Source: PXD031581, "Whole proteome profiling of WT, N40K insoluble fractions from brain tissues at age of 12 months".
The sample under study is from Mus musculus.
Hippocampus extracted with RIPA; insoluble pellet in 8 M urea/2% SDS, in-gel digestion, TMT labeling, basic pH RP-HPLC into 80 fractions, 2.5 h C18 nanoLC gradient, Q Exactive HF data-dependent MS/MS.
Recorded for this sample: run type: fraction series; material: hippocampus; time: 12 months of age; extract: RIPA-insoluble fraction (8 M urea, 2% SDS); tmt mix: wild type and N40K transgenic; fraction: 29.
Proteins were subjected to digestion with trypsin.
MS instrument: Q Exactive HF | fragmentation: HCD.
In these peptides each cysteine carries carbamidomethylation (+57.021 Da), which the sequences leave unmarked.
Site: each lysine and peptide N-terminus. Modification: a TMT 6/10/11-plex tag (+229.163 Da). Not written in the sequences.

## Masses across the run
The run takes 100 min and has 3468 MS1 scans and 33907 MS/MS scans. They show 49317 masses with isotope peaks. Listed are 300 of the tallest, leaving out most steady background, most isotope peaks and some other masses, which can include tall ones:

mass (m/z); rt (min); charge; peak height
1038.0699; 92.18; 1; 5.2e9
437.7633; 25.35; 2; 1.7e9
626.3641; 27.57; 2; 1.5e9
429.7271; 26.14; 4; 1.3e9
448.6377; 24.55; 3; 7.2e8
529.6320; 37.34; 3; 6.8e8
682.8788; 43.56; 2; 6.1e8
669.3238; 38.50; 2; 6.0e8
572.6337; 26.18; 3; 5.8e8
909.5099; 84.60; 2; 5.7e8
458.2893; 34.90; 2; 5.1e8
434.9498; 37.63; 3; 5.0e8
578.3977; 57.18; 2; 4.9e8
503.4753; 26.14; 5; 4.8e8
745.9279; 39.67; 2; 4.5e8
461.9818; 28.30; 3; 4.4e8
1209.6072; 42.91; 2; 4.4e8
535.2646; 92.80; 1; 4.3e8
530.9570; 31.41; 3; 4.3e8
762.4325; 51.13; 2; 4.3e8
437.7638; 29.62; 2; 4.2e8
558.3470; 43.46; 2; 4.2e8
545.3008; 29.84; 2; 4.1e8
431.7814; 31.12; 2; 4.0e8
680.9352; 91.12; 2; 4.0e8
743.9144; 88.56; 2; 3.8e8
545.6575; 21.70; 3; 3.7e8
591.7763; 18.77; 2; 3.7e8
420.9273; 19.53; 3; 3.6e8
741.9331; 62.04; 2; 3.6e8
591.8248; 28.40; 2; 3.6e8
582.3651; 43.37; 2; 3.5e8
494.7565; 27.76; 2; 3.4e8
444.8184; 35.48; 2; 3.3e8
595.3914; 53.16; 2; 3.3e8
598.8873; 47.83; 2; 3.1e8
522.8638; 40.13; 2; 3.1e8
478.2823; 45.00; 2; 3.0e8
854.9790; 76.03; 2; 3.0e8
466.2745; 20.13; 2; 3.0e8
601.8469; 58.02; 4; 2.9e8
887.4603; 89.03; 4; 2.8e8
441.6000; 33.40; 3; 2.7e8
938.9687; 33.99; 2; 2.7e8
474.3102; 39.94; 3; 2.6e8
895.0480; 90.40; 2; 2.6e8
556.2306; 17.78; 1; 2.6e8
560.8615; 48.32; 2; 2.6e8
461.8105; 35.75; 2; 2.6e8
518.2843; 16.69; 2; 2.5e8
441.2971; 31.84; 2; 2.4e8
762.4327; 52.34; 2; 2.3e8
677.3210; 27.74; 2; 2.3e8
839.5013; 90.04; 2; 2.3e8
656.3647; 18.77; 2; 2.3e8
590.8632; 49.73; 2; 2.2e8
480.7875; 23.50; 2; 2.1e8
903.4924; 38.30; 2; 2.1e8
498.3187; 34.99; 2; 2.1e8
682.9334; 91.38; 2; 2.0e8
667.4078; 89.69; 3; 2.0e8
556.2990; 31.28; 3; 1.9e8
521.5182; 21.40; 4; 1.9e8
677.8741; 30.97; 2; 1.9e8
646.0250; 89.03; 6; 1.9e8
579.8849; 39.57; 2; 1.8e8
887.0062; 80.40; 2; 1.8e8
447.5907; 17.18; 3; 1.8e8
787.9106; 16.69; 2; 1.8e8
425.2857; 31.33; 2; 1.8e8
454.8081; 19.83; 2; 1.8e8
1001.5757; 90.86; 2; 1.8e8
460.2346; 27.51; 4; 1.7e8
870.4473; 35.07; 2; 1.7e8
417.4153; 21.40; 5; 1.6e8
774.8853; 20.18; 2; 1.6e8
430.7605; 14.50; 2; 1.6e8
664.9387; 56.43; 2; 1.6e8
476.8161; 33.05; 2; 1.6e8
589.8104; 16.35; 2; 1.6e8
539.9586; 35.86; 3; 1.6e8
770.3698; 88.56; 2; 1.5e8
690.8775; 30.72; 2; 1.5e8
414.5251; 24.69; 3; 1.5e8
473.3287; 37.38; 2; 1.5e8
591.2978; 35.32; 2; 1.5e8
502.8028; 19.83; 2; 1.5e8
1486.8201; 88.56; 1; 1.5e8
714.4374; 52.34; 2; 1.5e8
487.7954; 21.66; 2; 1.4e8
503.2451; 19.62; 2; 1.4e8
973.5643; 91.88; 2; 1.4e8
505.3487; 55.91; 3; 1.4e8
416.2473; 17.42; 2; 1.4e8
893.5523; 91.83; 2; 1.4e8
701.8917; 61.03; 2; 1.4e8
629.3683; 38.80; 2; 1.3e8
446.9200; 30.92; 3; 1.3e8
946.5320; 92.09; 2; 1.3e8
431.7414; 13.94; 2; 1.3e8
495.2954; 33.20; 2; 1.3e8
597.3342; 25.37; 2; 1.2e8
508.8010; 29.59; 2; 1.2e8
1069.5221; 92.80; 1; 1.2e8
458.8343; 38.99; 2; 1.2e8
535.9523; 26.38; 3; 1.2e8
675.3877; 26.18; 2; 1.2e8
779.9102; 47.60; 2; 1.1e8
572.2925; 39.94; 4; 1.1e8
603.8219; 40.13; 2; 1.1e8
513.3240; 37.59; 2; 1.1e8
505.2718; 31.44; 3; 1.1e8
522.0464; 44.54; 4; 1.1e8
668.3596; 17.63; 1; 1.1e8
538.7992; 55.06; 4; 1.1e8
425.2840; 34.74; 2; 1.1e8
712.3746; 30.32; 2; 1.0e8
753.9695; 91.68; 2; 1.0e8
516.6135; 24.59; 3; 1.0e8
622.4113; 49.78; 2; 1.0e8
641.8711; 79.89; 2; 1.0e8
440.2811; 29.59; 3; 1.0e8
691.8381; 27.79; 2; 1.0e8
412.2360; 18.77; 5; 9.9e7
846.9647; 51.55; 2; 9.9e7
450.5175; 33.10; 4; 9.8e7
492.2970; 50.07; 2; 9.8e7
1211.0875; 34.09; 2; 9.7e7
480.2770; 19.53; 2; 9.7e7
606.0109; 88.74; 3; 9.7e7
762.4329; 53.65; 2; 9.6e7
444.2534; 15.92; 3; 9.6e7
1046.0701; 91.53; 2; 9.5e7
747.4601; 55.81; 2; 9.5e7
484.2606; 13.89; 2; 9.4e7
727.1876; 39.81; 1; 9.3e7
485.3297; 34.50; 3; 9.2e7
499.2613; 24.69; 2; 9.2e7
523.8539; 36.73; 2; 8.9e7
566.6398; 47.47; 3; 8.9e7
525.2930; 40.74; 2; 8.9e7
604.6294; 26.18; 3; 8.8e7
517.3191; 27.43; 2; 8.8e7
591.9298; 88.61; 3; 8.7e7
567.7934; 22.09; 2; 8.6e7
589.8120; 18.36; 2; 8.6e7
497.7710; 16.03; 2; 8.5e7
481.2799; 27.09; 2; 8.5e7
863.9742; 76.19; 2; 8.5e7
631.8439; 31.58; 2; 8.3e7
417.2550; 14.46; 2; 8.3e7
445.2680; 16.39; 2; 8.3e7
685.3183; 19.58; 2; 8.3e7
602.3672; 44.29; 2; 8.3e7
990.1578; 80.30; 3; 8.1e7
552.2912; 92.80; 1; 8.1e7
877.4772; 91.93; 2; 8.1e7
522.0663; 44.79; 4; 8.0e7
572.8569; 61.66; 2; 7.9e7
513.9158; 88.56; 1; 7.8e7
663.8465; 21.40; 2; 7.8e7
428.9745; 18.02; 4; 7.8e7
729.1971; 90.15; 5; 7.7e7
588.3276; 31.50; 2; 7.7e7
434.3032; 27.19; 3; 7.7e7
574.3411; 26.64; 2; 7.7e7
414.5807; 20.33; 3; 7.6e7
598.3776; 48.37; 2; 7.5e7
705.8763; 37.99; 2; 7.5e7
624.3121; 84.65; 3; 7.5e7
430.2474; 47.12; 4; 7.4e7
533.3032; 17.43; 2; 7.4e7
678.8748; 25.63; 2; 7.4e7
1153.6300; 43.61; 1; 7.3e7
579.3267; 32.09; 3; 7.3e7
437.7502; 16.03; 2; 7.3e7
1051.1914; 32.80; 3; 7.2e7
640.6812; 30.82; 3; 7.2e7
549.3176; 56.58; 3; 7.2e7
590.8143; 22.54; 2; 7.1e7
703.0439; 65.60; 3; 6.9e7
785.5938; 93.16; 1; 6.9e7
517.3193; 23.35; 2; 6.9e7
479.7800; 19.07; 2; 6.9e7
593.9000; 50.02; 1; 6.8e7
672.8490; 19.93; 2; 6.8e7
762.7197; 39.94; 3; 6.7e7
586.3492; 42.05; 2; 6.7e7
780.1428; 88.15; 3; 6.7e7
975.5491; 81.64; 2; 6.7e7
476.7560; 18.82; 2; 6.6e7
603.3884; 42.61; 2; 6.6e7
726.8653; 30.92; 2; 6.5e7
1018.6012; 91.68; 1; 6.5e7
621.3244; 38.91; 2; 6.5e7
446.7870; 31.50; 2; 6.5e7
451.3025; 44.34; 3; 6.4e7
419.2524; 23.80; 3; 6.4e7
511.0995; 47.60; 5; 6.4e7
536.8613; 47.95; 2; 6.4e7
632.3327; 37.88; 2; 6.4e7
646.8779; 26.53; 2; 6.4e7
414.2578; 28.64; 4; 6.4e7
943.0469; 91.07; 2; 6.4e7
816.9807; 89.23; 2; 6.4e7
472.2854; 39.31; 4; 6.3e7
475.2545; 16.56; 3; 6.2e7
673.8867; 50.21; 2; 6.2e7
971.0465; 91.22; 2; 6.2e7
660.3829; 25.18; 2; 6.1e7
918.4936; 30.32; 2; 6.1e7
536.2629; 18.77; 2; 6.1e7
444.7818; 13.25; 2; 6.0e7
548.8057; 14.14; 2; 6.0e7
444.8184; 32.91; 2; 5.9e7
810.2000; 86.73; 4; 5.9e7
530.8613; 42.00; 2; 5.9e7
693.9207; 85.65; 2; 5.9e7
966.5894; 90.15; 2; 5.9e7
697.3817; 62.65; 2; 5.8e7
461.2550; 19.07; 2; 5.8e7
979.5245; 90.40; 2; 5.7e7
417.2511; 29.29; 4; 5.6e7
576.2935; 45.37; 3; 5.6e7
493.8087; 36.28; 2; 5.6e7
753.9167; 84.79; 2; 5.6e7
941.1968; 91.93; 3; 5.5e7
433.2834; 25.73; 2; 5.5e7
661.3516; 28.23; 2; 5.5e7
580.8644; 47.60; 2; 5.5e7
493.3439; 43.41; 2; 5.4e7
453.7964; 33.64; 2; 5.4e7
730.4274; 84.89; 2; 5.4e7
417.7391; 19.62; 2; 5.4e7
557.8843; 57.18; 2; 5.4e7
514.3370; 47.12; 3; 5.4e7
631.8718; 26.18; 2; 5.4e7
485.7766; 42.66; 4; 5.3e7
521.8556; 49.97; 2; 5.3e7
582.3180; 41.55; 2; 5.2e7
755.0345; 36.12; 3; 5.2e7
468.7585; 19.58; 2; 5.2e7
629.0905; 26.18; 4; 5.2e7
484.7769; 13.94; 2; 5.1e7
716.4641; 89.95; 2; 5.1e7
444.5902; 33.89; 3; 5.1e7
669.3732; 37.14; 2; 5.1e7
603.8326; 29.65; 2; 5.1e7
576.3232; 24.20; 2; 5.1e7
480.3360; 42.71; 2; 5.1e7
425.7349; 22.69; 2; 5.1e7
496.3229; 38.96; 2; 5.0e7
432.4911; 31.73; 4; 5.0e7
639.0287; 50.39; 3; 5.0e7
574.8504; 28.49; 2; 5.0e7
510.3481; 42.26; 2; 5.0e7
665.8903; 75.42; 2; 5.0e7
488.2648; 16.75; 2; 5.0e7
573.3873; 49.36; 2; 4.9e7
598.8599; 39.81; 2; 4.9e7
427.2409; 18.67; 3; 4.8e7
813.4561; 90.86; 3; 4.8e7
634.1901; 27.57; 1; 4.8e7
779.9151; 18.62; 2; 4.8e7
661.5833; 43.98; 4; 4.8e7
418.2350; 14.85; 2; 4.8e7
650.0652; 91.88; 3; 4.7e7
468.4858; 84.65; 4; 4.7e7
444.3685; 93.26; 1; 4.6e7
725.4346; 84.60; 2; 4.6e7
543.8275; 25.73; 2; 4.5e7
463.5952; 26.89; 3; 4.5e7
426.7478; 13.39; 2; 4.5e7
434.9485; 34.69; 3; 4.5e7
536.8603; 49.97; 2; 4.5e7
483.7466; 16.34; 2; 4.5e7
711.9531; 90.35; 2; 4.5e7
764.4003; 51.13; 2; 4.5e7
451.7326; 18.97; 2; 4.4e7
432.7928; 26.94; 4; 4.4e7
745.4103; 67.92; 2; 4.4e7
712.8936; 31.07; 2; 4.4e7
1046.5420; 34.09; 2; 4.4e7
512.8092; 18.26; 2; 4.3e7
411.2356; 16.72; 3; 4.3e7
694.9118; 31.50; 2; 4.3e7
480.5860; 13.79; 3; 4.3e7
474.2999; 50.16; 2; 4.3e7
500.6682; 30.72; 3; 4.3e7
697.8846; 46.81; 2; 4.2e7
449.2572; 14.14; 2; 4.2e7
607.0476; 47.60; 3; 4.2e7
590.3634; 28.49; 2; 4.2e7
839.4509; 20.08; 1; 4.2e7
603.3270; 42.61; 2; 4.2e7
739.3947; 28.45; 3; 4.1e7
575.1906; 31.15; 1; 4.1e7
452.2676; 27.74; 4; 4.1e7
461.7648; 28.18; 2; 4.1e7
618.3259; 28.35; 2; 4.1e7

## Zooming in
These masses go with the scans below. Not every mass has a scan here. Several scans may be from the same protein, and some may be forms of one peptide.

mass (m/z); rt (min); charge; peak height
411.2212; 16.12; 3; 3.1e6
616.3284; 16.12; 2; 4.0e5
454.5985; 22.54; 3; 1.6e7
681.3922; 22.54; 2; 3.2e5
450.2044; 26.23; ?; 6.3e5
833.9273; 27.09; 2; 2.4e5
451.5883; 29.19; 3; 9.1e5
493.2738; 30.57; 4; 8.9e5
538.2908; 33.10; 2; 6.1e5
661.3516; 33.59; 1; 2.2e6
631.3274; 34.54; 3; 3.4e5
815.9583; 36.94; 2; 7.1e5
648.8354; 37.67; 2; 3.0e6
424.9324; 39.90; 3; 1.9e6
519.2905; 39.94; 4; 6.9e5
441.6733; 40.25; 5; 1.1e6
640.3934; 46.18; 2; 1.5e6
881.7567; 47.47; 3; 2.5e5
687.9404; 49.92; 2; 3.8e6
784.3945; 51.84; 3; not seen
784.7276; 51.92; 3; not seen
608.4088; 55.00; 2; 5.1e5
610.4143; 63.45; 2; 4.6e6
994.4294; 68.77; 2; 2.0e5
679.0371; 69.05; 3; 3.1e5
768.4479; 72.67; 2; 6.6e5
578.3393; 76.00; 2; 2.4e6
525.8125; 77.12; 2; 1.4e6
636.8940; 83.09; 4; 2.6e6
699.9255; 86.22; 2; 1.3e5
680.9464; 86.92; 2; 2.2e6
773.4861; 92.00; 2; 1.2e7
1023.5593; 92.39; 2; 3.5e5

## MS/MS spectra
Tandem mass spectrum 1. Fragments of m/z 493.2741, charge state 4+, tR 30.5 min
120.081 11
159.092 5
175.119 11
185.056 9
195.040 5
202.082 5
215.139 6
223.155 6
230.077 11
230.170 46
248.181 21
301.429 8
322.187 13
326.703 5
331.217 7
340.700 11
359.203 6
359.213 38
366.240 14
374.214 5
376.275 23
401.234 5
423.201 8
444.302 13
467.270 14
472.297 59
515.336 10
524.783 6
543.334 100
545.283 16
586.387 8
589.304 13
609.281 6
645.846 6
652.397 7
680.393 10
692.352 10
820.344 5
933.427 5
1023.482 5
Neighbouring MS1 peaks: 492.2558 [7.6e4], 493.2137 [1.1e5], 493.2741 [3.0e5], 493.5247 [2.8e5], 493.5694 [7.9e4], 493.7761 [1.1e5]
Peak assignments: y1 +K = 376.275, y4^2 +QAR = 366.240, y6^2 +SD = 467.270, y7^2 +D = 524.783, y8^2 +E = 589.304, y9^2 +L = 645.846, b1 +E = 359.213, b2 +L = 472.297, b3 +A = 543.334, b4 +H = 680.393, b4^2 = 340.700, y3-NH3 = 586.387, a1 = 331.217, a2 = 444.302, a3 = 515.336, a4 = 652.397, internal LAH = 322.187, cleaved tag = 230.170
Proposed peptide: ELAHLEDSDQARK
Match probability: 99%
Close rivals: -

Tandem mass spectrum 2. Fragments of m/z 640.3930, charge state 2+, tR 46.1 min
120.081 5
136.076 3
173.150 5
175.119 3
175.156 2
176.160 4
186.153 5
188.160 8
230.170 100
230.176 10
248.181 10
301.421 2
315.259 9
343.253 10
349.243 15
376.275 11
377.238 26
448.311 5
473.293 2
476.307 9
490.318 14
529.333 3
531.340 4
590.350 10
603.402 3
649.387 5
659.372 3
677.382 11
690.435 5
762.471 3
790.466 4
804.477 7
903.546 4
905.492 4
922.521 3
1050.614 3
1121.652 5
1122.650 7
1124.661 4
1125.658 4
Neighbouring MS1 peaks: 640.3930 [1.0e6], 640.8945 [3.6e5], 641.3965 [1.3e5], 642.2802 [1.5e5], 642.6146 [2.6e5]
Peak assignments: y1 +K = 376.275, y2 +N = 490.318, y3 +I = 603.402, y4 +S = 690.435, y5 +N = 804.477, y6 +V = 903.546, b1 +F = 377.238, b2 +V = 476.307, b3 +N = 590.350, b4 +S = 677.382, b5 +I = 790.466, y2-NH3 = 473.293, b4-H2O = 659.372, a1 = 349.243, a2 = 448.311, a4 = 649.387, a5 = 762.471, Imm-F = 120.081, cleaved tag = 230.170
Proposed peptide: FVNSINK
Match probability: 99%
Close rivals: -

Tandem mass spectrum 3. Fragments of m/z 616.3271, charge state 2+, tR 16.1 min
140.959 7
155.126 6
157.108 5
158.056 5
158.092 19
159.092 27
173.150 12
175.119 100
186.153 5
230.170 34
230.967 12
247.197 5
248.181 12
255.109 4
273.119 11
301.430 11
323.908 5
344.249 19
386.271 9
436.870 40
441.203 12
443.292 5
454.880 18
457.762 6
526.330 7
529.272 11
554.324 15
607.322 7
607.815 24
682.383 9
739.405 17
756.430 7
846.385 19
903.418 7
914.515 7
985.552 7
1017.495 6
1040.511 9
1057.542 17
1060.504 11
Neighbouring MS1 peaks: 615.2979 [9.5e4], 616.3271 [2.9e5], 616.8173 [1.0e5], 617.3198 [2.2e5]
Peak assignments: y1 +R = 175.119, y7 = 846.385, b1 +R = 386.271, b2 +G = 443.292, b5 +QQG = 756.430, b7 +WD = 1057.542, b7^2 = 529.272, y1-H2O = 157.108, y1-NH3 = 158.092, y2-NH3 = 273.119, b3-NH3 = 554.324, b4-NH3 = 682.383, b5-NH3 = 739.405, b7-NH3 = 1040.511, prec-H2O^2 = 607.322, prec-NH3^2 = 607.815, Imm-W = 159.092, cleaved tag = 230.170
Proposed peptide: RGQQGWDR
Match probability: 98%
Close rivals: -

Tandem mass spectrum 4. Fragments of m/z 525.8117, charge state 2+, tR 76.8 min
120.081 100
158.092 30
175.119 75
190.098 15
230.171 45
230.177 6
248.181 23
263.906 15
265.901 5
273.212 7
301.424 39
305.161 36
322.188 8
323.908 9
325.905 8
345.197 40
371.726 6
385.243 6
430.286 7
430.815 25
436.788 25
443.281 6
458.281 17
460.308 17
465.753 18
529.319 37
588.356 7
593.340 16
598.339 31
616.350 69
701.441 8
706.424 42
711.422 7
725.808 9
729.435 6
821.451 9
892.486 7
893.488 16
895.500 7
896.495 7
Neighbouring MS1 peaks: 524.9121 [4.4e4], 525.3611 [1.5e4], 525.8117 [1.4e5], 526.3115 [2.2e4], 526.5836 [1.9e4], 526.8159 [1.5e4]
Peak assignments: y1 +R = 175.119, y2 +F = 322.188, y5 +ASL = 593.340, y6 +I = 706.424, b1 +D = 345.197, b2 +I = 458.281, b3 +A = 529.319, b4 +S = 616.350, b5 +L = 729.435, y1-NH3 = 158.092, y2-NH3 = 305.161, b4-H2O = 598.339, b5-H2O = 711.422, a2 = 430.286, a4 = 588.356, a5 = 701.441, internal IASL = 385.243, Imm-F = 120.081, cleaved tag = 230.171
Proposed peptide: DIASLFR
Match probability: 99%
Close rivals: -

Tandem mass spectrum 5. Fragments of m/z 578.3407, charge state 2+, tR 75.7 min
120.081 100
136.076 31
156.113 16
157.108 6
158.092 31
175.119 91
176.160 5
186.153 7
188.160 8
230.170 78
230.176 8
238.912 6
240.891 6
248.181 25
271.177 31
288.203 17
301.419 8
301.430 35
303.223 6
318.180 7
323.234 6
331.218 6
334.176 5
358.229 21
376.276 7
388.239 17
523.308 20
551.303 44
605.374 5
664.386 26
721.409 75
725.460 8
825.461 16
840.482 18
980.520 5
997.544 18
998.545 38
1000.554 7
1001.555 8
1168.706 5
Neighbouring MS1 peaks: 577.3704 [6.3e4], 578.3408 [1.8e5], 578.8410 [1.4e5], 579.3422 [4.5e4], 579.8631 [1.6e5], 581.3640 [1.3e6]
Peak assignments: y1 +R = 175.119, y2 +L = 288.203, y5 +LGF = 605.374, y7 +GY = 825.461, b1 +T = 331.218, b2 +G = 388.239, b3 +Y = 551.303, b4 +L = 664.386, b5 +G = 721.409, y1-H2O = 157.108, y1-NH3 = 158.092, y2-NH3 = 271.177, a1 = 303.223, a3 = 523.308, internal LGF = 318.180, internal GYL = 334.176, Imm-F = 120.081, Imm-Y = 136.076, cleaved tag = 230.170
Proposed peptide: TGYLGFLR
Match probability: 99%
Close rivals: -

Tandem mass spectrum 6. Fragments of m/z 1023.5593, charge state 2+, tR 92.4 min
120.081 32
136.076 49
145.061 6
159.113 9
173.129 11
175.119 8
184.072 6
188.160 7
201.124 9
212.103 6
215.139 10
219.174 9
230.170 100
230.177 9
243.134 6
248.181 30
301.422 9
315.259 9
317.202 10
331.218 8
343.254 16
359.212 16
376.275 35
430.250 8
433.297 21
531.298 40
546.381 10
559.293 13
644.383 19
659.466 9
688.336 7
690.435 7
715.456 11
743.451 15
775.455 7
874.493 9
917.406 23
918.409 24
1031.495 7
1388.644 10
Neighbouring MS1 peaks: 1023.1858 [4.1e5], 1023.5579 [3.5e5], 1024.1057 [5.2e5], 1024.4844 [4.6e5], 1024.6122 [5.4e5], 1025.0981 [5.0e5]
Peak assignments: y1 +K = 376.275, y2 +G = 433.297, y3 +L = 546.381, y4 +I = 659.466, b1 +E = 359.212, b2 +A = 430.250, b3 +E = 559.293, b4 +E = 688.336, b6 +ND = 917.406, a1 = 331.218, a3 = 531.298, cleaved tag = 230.170, b6 M+1 = 918.409
Proposed peptide: EAEENDLLEDILGK
Match probability: 99%
Close rivals: -

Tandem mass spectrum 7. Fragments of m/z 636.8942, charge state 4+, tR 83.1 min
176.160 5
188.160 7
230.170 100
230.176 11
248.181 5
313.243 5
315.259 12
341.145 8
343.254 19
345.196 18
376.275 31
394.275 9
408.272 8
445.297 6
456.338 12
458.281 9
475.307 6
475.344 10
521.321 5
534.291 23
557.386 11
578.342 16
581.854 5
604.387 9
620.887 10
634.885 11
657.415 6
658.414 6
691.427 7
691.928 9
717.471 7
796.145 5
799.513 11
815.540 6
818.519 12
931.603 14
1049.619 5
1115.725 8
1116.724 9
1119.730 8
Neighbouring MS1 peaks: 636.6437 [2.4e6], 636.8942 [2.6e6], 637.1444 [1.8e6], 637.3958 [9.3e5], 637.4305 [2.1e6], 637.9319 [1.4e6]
Peak assignments: y1 +K = 376.275, b1 +D = 345.196, b2 +I = 458.281, b3 +K = 815.540, b3^2 = 408.272, b5^2 +PE = 521.321, b6^2 +N = 578.342, b7^2 +I = 634.885, b8^2 +L = 691.427, y4-H2O = 657.415, internal PEN = 341.145, cleaved tag = 230.170, y4-H2O M+1 = 658.414, b8^2 M+1 = 691.928
Proposed peptide: DIKPENILIDRTGEIK at M+3
Match probability: 90%
Close rivals: -

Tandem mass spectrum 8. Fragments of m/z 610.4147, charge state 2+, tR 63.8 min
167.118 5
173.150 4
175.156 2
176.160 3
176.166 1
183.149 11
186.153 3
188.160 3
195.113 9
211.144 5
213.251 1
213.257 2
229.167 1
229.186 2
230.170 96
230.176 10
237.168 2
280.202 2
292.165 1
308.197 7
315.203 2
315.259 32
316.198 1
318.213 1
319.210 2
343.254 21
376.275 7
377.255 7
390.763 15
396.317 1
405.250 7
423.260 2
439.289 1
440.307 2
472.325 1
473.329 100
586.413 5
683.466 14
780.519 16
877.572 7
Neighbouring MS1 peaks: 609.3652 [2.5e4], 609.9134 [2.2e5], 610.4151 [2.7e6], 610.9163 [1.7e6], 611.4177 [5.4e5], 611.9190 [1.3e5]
Peak assignments: y1 +K = 376.275, y2 +P = 473.329, y3 +I = 586.413, y4 +P = 683.466, y5 +P = 780.519, y5^2 = 390.763, y6 +P = 877.572, y6^2 = 439.289, b1 +I = 343.254, b2 +P = 440.307, a1 = 315.259, internal PP-CO = 167.118, internal PI-CO = 183.149, internal PP = 195.113, internal PI = 211.144, internal PPP = 292.165, internal PPI = 308.197, internal PPPI = 405.250, cleaved tag = 230.170
Proposed peptide: IPPPIPK
Match probability: 99%
Close rivals: -

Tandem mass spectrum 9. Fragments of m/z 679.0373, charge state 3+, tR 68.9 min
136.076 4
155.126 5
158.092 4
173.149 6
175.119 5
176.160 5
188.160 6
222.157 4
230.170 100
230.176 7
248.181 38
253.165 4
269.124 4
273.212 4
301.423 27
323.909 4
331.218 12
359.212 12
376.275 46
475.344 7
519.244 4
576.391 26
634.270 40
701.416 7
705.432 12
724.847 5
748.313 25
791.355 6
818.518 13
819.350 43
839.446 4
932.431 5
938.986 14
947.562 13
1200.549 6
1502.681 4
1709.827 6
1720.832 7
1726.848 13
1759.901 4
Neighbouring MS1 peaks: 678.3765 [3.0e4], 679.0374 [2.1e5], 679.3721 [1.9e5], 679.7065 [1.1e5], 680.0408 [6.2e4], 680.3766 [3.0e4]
Peak assignments: y1 +K = 376.275, y2 +V = 475.344, y3 +T = 576.391, y4 +E = 705.432, y5 +L = 818.518, y6 +E = 947.562, y10^2 = 701.416, b1 +E = 359.212, b2 +C = 519.244, b3 +D = 634.270, b4 +N = 748.313, b5 +A = 819.350, b6 +L = 932.431, b8-NH3 = 1200.549, a1 = 331.218, a5 = 791.355, cleaved tag = 230.170
Proposed peptide: ECDNALRELETVK
Match probability: 99%
Close rivals: -

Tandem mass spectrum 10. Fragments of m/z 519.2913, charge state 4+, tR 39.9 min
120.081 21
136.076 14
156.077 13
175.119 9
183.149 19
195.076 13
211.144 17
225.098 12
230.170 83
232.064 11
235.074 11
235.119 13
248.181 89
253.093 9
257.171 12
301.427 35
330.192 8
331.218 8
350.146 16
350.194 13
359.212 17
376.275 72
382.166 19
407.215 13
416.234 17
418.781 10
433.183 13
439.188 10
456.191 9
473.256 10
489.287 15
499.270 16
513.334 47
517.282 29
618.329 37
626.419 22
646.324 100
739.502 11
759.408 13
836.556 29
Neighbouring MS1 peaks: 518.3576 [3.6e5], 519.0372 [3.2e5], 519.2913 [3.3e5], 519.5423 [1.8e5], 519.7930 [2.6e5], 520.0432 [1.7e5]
Peak assignments: y1 +K = 376.275, y2 +H = 513.334, y2^2 = 257.171, y3 +L = 626.419, y4 +I = 739.502, y5 +P = 836.556, y5^2 = 418.781, b1 +E = 359.212, b2 +G = 416.234, b3 +T = 517.282, b4 +E = 646.324, b5 +I = 759.408, b3-H2O = 499.270, a1 = 331.218, a3 = 489.287, a4 = 618.329, internal PI-CO = 183.149, internal PI = 211.144, internal DH-CO = 225.098, internal HP = 235.119, internal DH = 253.093, internal PDH = 350.146, cleaved tag = 230.170
Proposed peptide: EGTEIEPDHPILHK at M+1
Match probability: 99%
Close rivals: -

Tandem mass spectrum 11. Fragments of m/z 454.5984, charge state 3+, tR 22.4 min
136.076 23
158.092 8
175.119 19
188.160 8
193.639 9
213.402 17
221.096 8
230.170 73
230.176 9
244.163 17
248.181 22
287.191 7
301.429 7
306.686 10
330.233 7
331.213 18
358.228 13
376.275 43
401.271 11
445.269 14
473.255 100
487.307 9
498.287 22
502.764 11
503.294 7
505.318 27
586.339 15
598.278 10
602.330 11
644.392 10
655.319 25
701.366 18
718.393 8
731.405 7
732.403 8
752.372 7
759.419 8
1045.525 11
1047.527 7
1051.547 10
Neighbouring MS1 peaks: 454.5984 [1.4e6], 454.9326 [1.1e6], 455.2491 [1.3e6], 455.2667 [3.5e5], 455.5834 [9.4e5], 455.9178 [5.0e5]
Peak assignments: y1 +K = 376.275, y2 +E = 505.318, y3^2 +R = 331.213, y5^2 +LD = 445.269, b1 +G = 287.191, b2 +A = 358.228, b3 +D = 473.255, b4 +L = 586.339, b5 +D = 701.366, y2-H2O = 487.307, y3-NH3 = 644.392, y4-NH3 = 759.419, a2 = 330.233, cleaved tag = 230.170
Proposed peptide: GADLDREK
Match probability: 99%
Close rivals: -

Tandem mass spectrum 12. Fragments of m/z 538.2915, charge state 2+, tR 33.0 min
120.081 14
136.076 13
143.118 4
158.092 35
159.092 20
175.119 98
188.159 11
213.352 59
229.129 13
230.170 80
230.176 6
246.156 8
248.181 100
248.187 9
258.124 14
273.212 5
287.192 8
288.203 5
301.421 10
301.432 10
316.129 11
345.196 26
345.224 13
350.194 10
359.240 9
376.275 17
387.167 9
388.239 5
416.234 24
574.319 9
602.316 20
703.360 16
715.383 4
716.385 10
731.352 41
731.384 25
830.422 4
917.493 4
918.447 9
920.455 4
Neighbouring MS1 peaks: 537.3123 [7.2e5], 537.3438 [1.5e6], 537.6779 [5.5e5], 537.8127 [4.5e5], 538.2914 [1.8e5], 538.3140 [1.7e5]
Peak assignments: y1 +R = 175.119, y2 +A = 246.156, y3 +V = 345.224, y6 +AWE = 731.384, b1 +D = 345.196, b2 +A = 416.234, b3 +W = 602.316, b4 +E = 731.352, b5 +V = 830.422, y1-NH3 = 158.092, y2-NH3 = 229.129, a2 = 388.239, a3 = 574.319, a4 = 703.360, internal AW = 258.124, internal WE = 316.129, internal AWE = 387.167, Imm-W = 159.092, cleaved tag = 230.170
Proposed peptide: DAWEVAR
Match probability: 99%
Close rivals: -

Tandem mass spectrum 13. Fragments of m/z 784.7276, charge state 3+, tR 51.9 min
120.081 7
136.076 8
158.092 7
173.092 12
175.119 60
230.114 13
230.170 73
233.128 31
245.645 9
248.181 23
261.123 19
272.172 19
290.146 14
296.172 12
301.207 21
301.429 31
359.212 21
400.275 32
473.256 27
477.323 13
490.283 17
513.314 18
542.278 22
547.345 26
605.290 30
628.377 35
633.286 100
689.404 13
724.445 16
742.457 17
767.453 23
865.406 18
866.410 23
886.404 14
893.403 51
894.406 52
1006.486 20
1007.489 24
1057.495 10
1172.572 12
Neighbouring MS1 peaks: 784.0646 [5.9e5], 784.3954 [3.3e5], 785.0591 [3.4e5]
Peak assignments: y1 +R = 175.119, y2 +D = 290.146, b1 +E = 359.212, b2 +N = 473.256, b3 +C = 633.286, b5 +PY = 893.403, b6 +I = 1006.486, y1-NH3 = 158.092, y7-NH3 = 886.404, a3 = 605.290, a5 = 865.406, internal TAG = 230.114, Imm-Y = 136.076, cleaved tag = 230.170, a5 M+1 = 866.410, b5 M+1 = 894.406, b6 M+1 = 1007.489
Proposed peptide: ENCPYIITAGVAEQERDR at M+2
Match probability: 90%
Close rivals: -

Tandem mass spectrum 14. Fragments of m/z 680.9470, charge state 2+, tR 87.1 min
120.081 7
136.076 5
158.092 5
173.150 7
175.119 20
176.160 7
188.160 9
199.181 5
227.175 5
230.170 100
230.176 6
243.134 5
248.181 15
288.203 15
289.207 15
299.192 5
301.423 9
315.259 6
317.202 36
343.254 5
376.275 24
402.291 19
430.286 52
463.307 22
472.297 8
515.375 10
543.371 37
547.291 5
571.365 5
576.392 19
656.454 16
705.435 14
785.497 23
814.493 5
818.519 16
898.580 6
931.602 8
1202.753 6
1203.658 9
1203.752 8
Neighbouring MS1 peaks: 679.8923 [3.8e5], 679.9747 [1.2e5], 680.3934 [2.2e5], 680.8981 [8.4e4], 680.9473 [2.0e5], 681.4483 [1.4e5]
Peak assignments: y1 +K = 376.275, y2 +S = 463.307, y3 +L = 576.392, y4 +E = 705.435, y5 +I = 818.519, y6 +I = 931.602, b1 +S = 317.202, b2 +L = 430.286, b3 +I = 543.371, b4 +I = 656.454, b5 +E = 785.497, b6 +L = 898.580, a1 = 289.207, a2 = 402.291, a3 = 515.375, internal LI-CO = 199.181, internal LI = 227.175, internal IE = 243.134, cleaved tag = 230.170
Proposed peptide: SLIIELSK
Match probability: 99%
Close rivals: -

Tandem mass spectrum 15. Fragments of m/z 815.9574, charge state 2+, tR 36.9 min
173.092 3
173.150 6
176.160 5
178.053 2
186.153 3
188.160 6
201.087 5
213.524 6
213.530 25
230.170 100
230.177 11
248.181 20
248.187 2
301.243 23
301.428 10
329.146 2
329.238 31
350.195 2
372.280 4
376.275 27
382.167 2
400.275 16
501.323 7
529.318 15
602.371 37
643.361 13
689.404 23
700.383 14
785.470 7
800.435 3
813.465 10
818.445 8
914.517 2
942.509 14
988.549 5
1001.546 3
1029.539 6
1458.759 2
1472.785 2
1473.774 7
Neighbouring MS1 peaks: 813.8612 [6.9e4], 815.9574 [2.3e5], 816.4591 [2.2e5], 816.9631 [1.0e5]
Peak assignments: y1 +K = 376.275, y3 +PE = 602.371, y4 +S = 689.404, y5 +E = 818.445, y7 +GL = 988.549, b1 +V = 329.238, b2 +A = 400.275, b3 +E = 529.318, b4 +N = 643.361, b5 +G = 700.383, b6 +L = 813.465, b7 +E = 942.509, b8 +S = 1029.539, y5-H2O = 800.435, a1 = 301.243, a2 = 372.280, a3 = 501.323, a6 = 785.470, a7 = 914.517, a8 = 1001.546, internal AE-CO = 173.092, internal AE = 201.087, cleaved tag = 230.170
Proposed peptide: VAENGLESPEK
Match probability: 99%
Close rivals: -

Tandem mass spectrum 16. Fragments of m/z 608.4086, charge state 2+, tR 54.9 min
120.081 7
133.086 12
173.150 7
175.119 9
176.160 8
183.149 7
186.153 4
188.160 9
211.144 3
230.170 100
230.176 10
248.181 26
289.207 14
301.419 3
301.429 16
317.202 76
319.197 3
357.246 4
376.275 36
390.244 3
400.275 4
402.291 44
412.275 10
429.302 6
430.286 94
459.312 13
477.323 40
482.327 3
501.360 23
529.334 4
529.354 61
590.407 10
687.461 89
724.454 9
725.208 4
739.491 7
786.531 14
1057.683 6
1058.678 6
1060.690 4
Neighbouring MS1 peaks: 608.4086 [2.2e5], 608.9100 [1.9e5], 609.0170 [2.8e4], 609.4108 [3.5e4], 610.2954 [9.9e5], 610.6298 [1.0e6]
Peak assignments: y1 +K = 376.275, y2 +T = 477.323, y3 +I = 590.407, y4 +P = 687.461, y5 +V = 786.531, b1 +S = 317.202, b2 +I = 430.286, b3 +V = 529.354, b5 +PI = 739.491, y2-H2O = 459.312, b2-H2O = 412.275, a1 = 289.207, a2 = 402.291, a3 = 501.360, internal PI-CO = 183.149, internal PI = 211.144, cleaved tag = 230.170
Proposed peptide: SIVPITK
Match probability: 99%
Close rivals: -

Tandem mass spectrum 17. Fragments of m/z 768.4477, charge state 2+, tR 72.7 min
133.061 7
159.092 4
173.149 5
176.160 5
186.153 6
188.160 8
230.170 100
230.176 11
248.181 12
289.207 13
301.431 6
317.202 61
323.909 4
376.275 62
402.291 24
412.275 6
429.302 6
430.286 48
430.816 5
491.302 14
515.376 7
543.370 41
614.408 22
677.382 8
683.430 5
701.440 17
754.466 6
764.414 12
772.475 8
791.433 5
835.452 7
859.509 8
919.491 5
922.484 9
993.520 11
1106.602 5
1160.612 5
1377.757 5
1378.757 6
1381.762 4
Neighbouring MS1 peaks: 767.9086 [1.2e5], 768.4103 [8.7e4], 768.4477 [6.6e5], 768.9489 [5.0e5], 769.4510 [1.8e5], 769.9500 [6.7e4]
Peak assignments: y1 +K = 376.275, y2 +D = 491.302, y3 +W = 677.382, y4 +S = 764.414, y5 +A = 835.452, y6 +S = 922.484, y7 +A = 993.520, y8 +L = 1106.602, b1 +S = 317.202, b2 +I = 430.286, b3 +L = 543.370, b4 +A = 614.408, b5 +S = 701.440, b6 +A = 772.475, b7 +S = 859.509, b9 +WD = 1160.612, b2-H2O = 412.275, b5-H2O = 683.430, b6-H2O = 754.466, a1 = 289.207, a2 = 402.291, a3 = 515.376, Imm-W = 159.092, cleaved tag = 230.170
Proposed peptide: SILASASWDK
Match probability: 99%
Close rivals: -

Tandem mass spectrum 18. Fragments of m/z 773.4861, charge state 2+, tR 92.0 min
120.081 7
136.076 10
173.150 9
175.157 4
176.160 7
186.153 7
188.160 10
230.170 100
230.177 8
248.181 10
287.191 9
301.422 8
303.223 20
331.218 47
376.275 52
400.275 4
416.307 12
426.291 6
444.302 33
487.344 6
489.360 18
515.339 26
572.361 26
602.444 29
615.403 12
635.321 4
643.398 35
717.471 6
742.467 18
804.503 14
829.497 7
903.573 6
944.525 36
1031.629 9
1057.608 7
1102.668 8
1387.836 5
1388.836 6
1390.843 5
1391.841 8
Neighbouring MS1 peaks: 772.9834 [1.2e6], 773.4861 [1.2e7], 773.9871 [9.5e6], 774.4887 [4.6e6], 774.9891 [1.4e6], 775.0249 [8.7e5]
Peak assignments: y1 +K = 376.275, y2 +L = 489.360, y3 +L = 602.444, y4 +D = 717.471, y5 +S = 804.503, y6 +V = 903.573, y8 +GA = 1031.629, y9 +A = 1102.668, b1 +T = 331.218, b2 +L = 444.302, b3 +A = 515.339, b4 +G = 572.361, b5 +A = 643.398, b6 +V = 742.467, b7 +S = 829.497, b8 +D = 944.525, b9 +L = 1057.608, b2-H2O = 426.291, a1 = 303.223, a2 = 416.307, a3 = 487.344, a5 = 615.403, cleaved tag = 230.170
Proposed peptide: TLAGAVSDLLK
Match probability: 99%
Close rivals: -

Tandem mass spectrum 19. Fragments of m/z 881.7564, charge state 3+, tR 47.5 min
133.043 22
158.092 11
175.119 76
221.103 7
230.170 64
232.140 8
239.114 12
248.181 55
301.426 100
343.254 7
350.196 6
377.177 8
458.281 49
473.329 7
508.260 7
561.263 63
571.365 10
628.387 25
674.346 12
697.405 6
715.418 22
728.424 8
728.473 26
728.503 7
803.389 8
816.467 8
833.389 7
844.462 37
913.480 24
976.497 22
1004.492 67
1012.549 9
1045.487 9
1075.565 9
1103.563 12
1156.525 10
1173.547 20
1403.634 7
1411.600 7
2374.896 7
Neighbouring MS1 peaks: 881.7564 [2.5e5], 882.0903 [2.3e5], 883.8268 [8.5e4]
Peak assignments: y1 +R = 175.119, y3 +SD = 377.177, y5 +PS = 561.263, y6 +L = 674.346, y7 +E = 803.389, y9 +NQ = 1045.487, y10 +Q = 1173.547, y12 +TE = 1403.634, b1 +L = 343.254, b2 +D = 458.281, b3 +L = 571.365, b4 +G = 628.387, b5 +S = 715.418, b6 +E = 844.462, b7 +C = 1004.492, b8 +V = 1103.563, y1-NH3 = 158.092, y10-NH3 = 1156.525, b5-H2O = 697.405, a6 = 816.467, a7 = 976.497, a8 = 1075.565, internal HT-H2O = 221.103, internal HT = 239.114, Imm-C(cam) = 133.043, cleaved tag = 230.170
Proposed peptide: LDLGSECVHTEQNQELPSSDR
Match probability: 99%
Close rivals: -

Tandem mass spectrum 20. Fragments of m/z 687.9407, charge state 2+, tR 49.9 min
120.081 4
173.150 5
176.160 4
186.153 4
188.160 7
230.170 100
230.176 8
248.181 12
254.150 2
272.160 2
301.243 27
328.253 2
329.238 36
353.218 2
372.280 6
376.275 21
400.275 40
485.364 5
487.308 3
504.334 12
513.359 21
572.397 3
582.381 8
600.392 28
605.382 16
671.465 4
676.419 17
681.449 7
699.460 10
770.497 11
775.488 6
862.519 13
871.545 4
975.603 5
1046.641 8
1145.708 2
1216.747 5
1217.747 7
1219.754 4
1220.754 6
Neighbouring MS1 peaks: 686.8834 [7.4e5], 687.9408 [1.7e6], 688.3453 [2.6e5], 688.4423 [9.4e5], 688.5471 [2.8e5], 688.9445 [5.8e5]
Peak assignments: y1 +K = 376.275, y2 +Q = 504.334, y3 +T = 605.382, y4 +A = 676.419, y5 +V = 775.488, y6 +S = 862.519, y7 +L = 975.603, y8 +A = 1046.641, b1 +V = 329.238, b2 +A = 400.275, b3 +L = 513.359, b4 +S = 600.392, b5 +V = 699.460, b6 +A = 770.497, b7 +T = 871.545, y2-NH3 = 487.308, b4-H2O = 582.381, b5-H2O = 681.449, a1 = 301.243, a2 = 372.280, a3 = 485.364, a4 = 572.397, a5 = 671.465, internal ALS-H2O = 254.150, internal ALS = 272.160, cleaved tag = 230.170
Proposed peptide: VALSVATQK
Match probability: 99%
Close rivals: -

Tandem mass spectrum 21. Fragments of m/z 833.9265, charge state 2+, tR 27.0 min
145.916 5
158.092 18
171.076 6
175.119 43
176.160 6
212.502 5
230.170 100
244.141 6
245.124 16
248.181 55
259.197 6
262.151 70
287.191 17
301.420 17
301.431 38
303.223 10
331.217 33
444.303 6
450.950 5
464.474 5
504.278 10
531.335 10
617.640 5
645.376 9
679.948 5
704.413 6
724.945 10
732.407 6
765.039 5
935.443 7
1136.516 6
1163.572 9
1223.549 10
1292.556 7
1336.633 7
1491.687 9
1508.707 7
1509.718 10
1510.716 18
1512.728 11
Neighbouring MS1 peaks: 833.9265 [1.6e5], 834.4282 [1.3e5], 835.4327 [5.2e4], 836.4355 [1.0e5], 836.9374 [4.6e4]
Peak assignments: y1 +R = 175.119, y2 +S = 262.151, y4 +LE = 504.278, y8 = 935.443, y10 +NS = 1136.516, y11 +S = 1223.549, y12 +L = 1336.633, b1 +T = 331.217, b2 +L = 444.303, b3 +S = 531.335, b4 +N = 645.376, b5 +S = 732.407, b9 = 1163.572, y1-NH3 = 158.092, y2-H2O = 244.141, y2-NH3 = 245.124, a1 = 303.223, a5 = 704.413, cleaved tag = 230.170
Proposed peptide: TLSNSSQSELESR
Match probability: 99%
Close rivals: -

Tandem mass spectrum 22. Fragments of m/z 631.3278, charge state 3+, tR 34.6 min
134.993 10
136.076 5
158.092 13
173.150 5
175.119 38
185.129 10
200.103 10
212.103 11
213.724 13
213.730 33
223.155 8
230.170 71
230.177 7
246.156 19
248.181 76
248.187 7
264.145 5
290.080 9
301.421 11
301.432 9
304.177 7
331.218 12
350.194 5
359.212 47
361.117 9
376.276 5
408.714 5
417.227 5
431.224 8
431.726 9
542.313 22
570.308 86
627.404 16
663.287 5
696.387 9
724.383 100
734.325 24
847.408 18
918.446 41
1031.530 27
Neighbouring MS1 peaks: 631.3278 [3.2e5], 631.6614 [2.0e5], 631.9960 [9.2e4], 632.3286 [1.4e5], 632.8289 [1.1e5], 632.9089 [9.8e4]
Peak assignments: y1 +R = 175.119, y2 +A = 246.156, y5 +QCE = 663.287, y6 +A = 734.325, y7 +I = 847.408, y8 +A = 918.446, y9 +L = 1031.530, b1 +E = 359.212, b3 +PN = 570.308, b5 +PG = 724.383, b6^2 +H = 431.224, y1-NH3 = 158.092, a1 = 331.218, a3 = 542.313, a5 = 696.387, internal LA = 185.129, internal AQ = 200.103, internal PN = 212.103, internal CE = 290.080, internal CEA = 361.117, cleaved tag = 230.170, b6^2 M+1 = 431.726
Proposed peptide: EPNPGHLAIAQCEAR
Match probability: 99%
Close rivals: -

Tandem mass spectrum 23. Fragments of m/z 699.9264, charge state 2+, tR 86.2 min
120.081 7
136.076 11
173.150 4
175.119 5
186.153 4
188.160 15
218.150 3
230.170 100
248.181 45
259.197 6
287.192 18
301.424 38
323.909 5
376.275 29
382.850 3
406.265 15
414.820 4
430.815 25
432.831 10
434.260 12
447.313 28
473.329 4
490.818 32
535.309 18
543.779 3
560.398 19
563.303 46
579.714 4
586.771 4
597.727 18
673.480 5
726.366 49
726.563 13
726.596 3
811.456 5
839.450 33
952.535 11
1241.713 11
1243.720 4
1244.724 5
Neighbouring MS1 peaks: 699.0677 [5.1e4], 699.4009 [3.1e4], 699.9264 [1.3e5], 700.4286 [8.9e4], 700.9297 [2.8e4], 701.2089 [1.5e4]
Peak assignments: y1 +K = 376.275, y2 +A = 447.313, y3 +L = 560.398, y4 +I = 673.480, b1 +G = 287.192, b2 +F = 434.260, b3 +E = 563.303, b4 +Y = 726.366, b5 +I = 839.450, b6 +L = 952.535, a1 = 259.197, a2 = 406.265, a3 = 535.309, a5 = 811.456, Imm-F = 120.081, Imm-Y = 136.076, cleaved tag = 230.170
Proposed peptide: GFEYILAK
Match probability: 99%
Close rivals: -

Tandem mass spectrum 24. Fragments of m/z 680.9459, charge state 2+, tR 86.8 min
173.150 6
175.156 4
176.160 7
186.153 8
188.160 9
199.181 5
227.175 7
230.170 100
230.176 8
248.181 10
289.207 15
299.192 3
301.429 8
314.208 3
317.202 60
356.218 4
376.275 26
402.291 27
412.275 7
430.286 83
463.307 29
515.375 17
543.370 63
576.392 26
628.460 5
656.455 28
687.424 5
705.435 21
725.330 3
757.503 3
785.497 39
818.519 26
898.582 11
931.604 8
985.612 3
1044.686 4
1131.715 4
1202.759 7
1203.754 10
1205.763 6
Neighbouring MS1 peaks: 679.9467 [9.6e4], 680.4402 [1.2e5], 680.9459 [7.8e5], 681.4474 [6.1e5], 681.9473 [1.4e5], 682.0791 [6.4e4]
Same precursor as scan 14 and at about the same time. Recurring here: that scan's b5, b6, y1, y2, y3, y4, y5 and y6.
Peak assignments: y1 +K = 376.275, y2 +S = 463.307, y3 +L = 576.392, y4 +E = 705.435, y5 +I = 818.519, y6 +I = 931.604, y7 +L = 1044.686, b1 +S = 317.202, b2 +L = 430.286, b3 +I = 543.370, b4 +I = 656.455, b5 +E = 785.497, b6 +L = 898.582, b7 +S = 985.612, y4-H2O = 687.424, b2-H2O = 412.275, a1 = 289.207, a2 = 402.291, a3 = 515.375, a4 = 628.460, a5 = 757.503, internal LI-CO = 199.181, internal LI = 227.175, internal IIE = 356.218, cleaved tag = 230.170
Proposed peptide: SLIIELSK
Match probability: 99%
Close rivals: -

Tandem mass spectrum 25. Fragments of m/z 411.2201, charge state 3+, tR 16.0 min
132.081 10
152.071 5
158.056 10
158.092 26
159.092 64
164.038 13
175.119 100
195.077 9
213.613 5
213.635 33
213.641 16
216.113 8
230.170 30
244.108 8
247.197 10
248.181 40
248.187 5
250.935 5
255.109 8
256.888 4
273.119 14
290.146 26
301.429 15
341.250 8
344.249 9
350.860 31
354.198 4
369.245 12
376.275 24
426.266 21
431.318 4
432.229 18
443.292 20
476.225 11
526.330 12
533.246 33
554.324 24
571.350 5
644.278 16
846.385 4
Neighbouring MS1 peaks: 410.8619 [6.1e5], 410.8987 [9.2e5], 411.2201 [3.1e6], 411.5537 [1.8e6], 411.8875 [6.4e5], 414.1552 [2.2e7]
Same neutral mass as scan 3, at another charge and at about the same time. Recurring here: that scan's b2, y1 and y7.
Peak assignments: y1 +R = 175.119, y2 +D = 290.146, y3 +W = 476.225, y4 +G = 533.246, y7 +GQQ = 846.385, b2 +RG = 443.292, b3 +Q = 571.350, y1-NH3 = 158.092, y2-NH3 = 273.119, y5-NH3 = 644.278, b2-NH3 = 426.266, b2-NH3^2 = 213.635, b3-NH3 = 554.324, internal GW-CO = 216.113, internal GW = 244.108, Imm-W = 159.092, cleaved tag = 230.170
Proposed peptide: RGQQGWDR
Match probability: 99%
Close rivals: -

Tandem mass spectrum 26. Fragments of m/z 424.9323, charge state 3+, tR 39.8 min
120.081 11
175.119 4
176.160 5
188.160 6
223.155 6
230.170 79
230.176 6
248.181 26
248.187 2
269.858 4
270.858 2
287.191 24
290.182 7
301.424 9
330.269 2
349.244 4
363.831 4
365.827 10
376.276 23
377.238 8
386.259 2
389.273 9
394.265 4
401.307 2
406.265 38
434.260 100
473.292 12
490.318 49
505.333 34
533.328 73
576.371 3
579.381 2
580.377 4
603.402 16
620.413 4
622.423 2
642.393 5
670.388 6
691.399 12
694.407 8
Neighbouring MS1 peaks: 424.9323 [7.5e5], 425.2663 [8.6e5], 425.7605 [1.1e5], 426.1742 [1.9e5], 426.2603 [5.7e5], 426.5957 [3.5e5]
Peak assignments: y1 +K = 376.276, y2 +N = 490.318, y3 +I = 603.402, b1 +G = 287.191, b2 +F = 434.260, b3 +V = 533.328, b4 +H = 670.388, y2-NH3 = 473.292, a2 = 406.265, a3 = 505.333, a4 = 642.393, Imm-F = 120.081, cleaved tag = 230.170
Proposed peptide: GFVHINK
Match probability: 99%
Close rivals: -

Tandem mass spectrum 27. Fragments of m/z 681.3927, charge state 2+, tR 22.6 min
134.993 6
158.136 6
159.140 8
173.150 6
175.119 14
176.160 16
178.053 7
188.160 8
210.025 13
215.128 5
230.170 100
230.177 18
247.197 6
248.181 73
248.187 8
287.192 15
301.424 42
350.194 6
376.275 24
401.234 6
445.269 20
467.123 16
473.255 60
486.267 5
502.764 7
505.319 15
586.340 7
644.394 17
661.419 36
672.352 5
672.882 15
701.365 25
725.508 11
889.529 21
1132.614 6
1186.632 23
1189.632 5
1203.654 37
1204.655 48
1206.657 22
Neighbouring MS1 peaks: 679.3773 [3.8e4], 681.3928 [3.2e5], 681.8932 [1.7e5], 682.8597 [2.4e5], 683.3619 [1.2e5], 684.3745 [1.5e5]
Same neutral mass as scan 11, in a different charge state and at about the same time. Recurring here: that scan's b1, b3, b4, b5, y1, y2 and y5^2.
Peak assignments: y1 +K = 376.275, y2 +E = 505.319, y3 +R = 661.419, y5 +LD = 889.529, y5^2 = 445.269, b1 +G = 287.192, b3 +AD = 473.255, b4 +L = 586.340, b5 +D = 701.365, y3-NH3 = 644.394, prec-NH3^2 = 672.882, cleaved tag = 230.170
Proposed peptide: GADLDREK
Match probability: 99%
Close rivals: -

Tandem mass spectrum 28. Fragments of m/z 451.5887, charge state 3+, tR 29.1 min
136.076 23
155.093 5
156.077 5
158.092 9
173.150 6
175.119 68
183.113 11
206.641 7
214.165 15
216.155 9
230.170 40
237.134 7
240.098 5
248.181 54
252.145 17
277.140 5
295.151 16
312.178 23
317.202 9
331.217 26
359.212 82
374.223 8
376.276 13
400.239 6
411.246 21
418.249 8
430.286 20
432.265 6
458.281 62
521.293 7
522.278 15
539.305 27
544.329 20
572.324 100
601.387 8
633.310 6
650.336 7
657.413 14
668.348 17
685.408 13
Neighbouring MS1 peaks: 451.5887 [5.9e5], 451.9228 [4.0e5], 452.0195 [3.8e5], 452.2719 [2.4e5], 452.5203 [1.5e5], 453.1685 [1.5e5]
Peak assignments: y1 +R = 175.119, y2 +H = 312.178, y3 +V = 411.246, y4 +Q = 539.305, y5 +E = 668.348, b1 +E = 359.212, b2 +V = 458.281, b3 +N = 572.324, b4 +L = 685.408, y1-NH3 = 158.092, y2-NH3 = 295.151, y4-H2O = 521.293, y4-NH3 = 522.278, y5-H2O = 650.336, a1 = 331.217, a2 = 430.286, a3 = 544.329, a4 = 657.413, internal VH = 237.134, cleaved tag = 230.170
Proposed peptide: EVNLEQVHR
Match probability: 99%
Close rivals: -

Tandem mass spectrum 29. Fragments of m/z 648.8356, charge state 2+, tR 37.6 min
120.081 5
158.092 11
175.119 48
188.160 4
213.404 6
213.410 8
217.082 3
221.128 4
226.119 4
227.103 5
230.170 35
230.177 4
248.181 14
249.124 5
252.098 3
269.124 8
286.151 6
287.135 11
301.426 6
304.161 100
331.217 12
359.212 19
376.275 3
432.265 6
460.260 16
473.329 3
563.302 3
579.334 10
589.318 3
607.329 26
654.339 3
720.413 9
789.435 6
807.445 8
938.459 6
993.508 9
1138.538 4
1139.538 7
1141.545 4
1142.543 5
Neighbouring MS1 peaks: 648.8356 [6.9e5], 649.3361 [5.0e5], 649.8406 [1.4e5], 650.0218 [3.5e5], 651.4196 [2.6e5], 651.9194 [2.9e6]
Peak assignments: y1 +R = 175.119, y2 +E = 304.161, y8 = 938.459, b1 +E = 359.212, b2 +T = 460.260, b3 +F = 607.329, b4 +L = 720.413, b5 +S = 807.445, b7 +AD = 993.508, y1-NH3 = 158.092, y2-H2O = 286.151, y2-NH3 = 287.135, b3-H2O = 589.318, b5-H2O = 789.435, a1 = 331.217, a2 = 432.265, a3 = 579.334, internal TF-CO = 221.128, internal TF = 249.124, Imm-F = 120.081, cleaved tag = 230.170
Proposed peptide: ETFLSADER
Match probability: 99%
Close rivals: -

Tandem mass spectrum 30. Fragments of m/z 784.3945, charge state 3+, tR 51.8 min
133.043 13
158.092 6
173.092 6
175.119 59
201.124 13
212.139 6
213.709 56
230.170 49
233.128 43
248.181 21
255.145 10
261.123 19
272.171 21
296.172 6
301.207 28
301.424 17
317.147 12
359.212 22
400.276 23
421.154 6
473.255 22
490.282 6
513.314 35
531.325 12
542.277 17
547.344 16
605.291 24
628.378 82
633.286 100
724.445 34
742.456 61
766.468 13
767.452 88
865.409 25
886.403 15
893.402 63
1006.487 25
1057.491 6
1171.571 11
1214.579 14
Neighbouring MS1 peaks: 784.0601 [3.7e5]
Peak assignments: y1 +R = 175.119, b1 +E = 359.212, b2 +N = 473.255, b3 +C = 633.286, b5 +PY = 893.402, b6 +I = 1006.487, y1-NH3 = 158.092, y7-NH3 = 886.403, y11-NH3 = 1214.579, a3 = 605.291, a5 = 865.409, internal CPY = 421.154, Imm-C(cam) = 133.043, cleaved tag = 230.170
Proposed peptide: ENCPYIITAGVAEQERDR at M+1
Match probability: 90%
Close rivals: -

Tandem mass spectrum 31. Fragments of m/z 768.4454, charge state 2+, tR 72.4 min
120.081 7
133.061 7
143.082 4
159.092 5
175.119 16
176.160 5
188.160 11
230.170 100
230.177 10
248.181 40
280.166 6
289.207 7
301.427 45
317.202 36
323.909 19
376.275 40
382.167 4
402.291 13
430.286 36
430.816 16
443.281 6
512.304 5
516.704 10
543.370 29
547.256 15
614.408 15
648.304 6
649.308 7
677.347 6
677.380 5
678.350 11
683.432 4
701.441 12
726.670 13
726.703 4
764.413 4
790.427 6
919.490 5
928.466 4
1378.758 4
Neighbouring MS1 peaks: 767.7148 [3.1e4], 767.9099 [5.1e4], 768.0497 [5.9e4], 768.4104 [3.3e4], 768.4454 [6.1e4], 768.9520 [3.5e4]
The same precursor as scan 17 and at about the same time. Recurring here: scan 17's b1, b2, b3, b4, b5, y1, y3 and y4.
Peak assignments: y1 +K = 376.275, y3 +WD = 677.380, y4 +S = 764.413, b1 +S = 317.202, b2 +I = 430.286, b3 +L = 543.370, b4 +A = 614.408, b5 +S = 701.441, b5-H2O = 683.432, a1 = 289.207, a2 = 402.291, Imm-W = 159.092, cleaved tag = 230.170
Proposed peptide: SILASASWDK
Match probability: 99%
Close rivals: -

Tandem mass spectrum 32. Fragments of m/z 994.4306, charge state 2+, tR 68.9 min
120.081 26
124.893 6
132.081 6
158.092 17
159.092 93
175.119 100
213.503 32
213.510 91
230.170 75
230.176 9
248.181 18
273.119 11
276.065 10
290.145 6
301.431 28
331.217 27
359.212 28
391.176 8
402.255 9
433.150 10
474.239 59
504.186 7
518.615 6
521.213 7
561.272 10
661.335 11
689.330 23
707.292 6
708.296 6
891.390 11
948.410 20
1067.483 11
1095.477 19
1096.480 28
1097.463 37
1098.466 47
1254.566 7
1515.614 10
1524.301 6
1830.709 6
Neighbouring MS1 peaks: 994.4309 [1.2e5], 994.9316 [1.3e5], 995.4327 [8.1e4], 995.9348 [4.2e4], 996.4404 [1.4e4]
Peak assignments: y1 +R = 175.119, y2 +D = 290.145, y4 +AC = 521.213, y5 +W = 707.292, y8 +GFW = 1097.463, b1 +E = 359.212, b2 +D = 474.239, b3 +S = 561.272, b4 +Q = 689.330, b6 +SD = 891.390, b7 +G = 948.410, b8 +F = 1095.477, y1-NH3 = 158.092, y2-NH3 = 273.119, y3-NH3 = 433.150, y4-NH3 = 504.186, a1 = 331.217, a4 = 661.335, a8 = 1067.483, internal CD = 276.065, internal GFW = 391.176, Imm-F = 120.081, Imm-W = 159.092, cleaved tag = 230.170, y8 M+1 = 1098.466
Proposed peptide: EDSQSDGFWWACDR
Match probability: 99%
Close rivals: -

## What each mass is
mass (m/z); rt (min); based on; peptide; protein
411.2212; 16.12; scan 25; RGQQGWDR; Cit
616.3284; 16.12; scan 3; RGQQGWDR; Cit
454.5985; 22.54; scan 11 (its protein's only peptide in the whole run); GADLDREK; Agap3 (rests on one peptide)
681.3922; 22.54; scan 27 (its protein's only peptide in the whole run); GADLDREK; Agap3 (rests on one peptide)
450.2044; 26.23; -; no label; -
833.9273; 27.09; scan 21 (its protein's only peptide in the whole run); TLSNSSQSELESR; Golga5 (rests on one peptide)
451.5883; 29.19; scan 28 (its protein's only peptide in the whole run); EVNLEQVHR; Grid1 (rests on one peptide)
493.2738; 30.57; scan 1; ELAHLEDSDQARK; Dip2a
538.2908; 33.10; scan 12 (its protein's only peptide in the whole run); DAWEVAR; Fyn (rests on one peptide)
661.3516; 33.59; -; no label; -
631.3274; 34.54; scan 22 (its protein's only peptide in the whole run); EPNPGHLAIAQCEAR; Sirt5 (rests on one peptide)
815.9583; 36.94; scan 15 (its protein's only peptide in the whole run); VAENGLESPEK; Lmtk3 (rests on one peptide)
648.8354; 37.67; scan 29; ETFLSADER; Pik3r4
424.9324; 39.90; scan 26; GFVHINK; Ccp110
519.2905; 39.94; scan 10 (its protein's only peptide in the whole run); EGTEIEPDHPILHK at M+1; Arhgef4 (rests on one peptide)
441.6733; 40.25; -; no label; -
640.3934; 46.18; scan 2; FVNSINK; Pde8b
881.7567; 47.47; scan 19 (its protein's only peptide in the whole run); LDLGSECVHTEQNQELPSSDR; Arhgef4 (rests on one peptide)
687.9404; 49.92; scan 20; VALSVATQK; Ccp110
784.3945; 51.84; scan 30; ENCPYIITAGVAEQERDR at M+1; Ccp110
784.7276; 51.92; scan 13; ENCPYIITAGVAEQERDR at M+2; Ccp110
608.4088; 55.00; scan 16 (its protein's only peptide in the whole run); SIVPITK; Krit1 (rests on one peptide)
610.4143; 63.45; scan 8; IPPPIPK; Dlgap2
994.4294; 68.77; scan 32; EDSQSDGFWWACDR; Pde8b
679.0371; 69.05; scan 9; ECDNALRELETVK; Tln2
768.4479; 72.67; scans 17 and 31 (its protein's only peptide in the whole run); SILASASWDK; Pwp2 (rests on one peptide)
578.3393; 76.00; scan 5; TGYLGFLR; Dip2a
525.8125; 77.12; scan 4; DIASLFR; Pik3r4
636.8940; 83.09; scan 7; DIKPENILIDRTGEIK at M+3; Cit
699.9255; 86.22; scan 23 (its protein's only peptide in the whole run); GFEYILAK; Prelid1 (rests on one peptide)
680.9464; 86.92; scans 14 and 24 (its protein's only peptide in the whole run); SLIIELSK; Parp4 (rests on one peptide)
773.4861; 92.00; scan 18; TLAGAVSDLLK; Tln2
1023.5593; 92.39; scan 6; EAEENDLLEDILGK; Dlgap2

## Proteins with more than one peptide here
- Scans 1 and 5: 2 peptides of Disco-interacting protein 2 homolog A (Dip2a, Q8BWT5). These scans cover residues 923-935 and 1382-1389 of its 1523 residues.
- Scans 2 and 32: 2 peptides of High affinity cAMP-specific and IBMX-insensitive 3',5'-cyclic phosphodiesterase 8B (Pde8b, E9Q4S1). These scans cover residues 121-134 and 719-725 of its 865 residues.
- Scans 3, 7 and 25: 2 peptides of Citron Rho-interacting kinase (Cit, P49025). These scans cover residues 221-236 and 1484-1491 of its 2055 residues.
- Scans 4 and 29: 2 peptides of Phosphoinositide 3-kinase regulatory subunit 4 (Pik3r4, Q8VD65). These scans cover residues 334-342 and 737-743 of its 1358 residues.
- Scans 6 and 8: 2 peptides of Disks large-associated protein 2 (Dlgap2, Q8BJ42). These scans cover residues 896-909 and 992-998 of its 1059 residues.
- Scans 9 and 18: 2 peptides of Talin-2 (Tln2, Q71LX4). These scans cover residues 618-628 and 1365-1377 of its 2375 residues.
- Scans 10 and 19: 2 peptides of Rho guanine nucleotide exchange factor 4 (Arhgef4, E9PYK8). These scans cover residues 332-345 and 707-727 of its 1855 residues.
- Scans 13, 20, 26 and 30: 3 peptides of Centriolar coiled-coil protein of 110 kDa (Ccp110, Q7TSH4). These scans cover residues 597-614, 623-629 and 901-909 of its 1004 residues.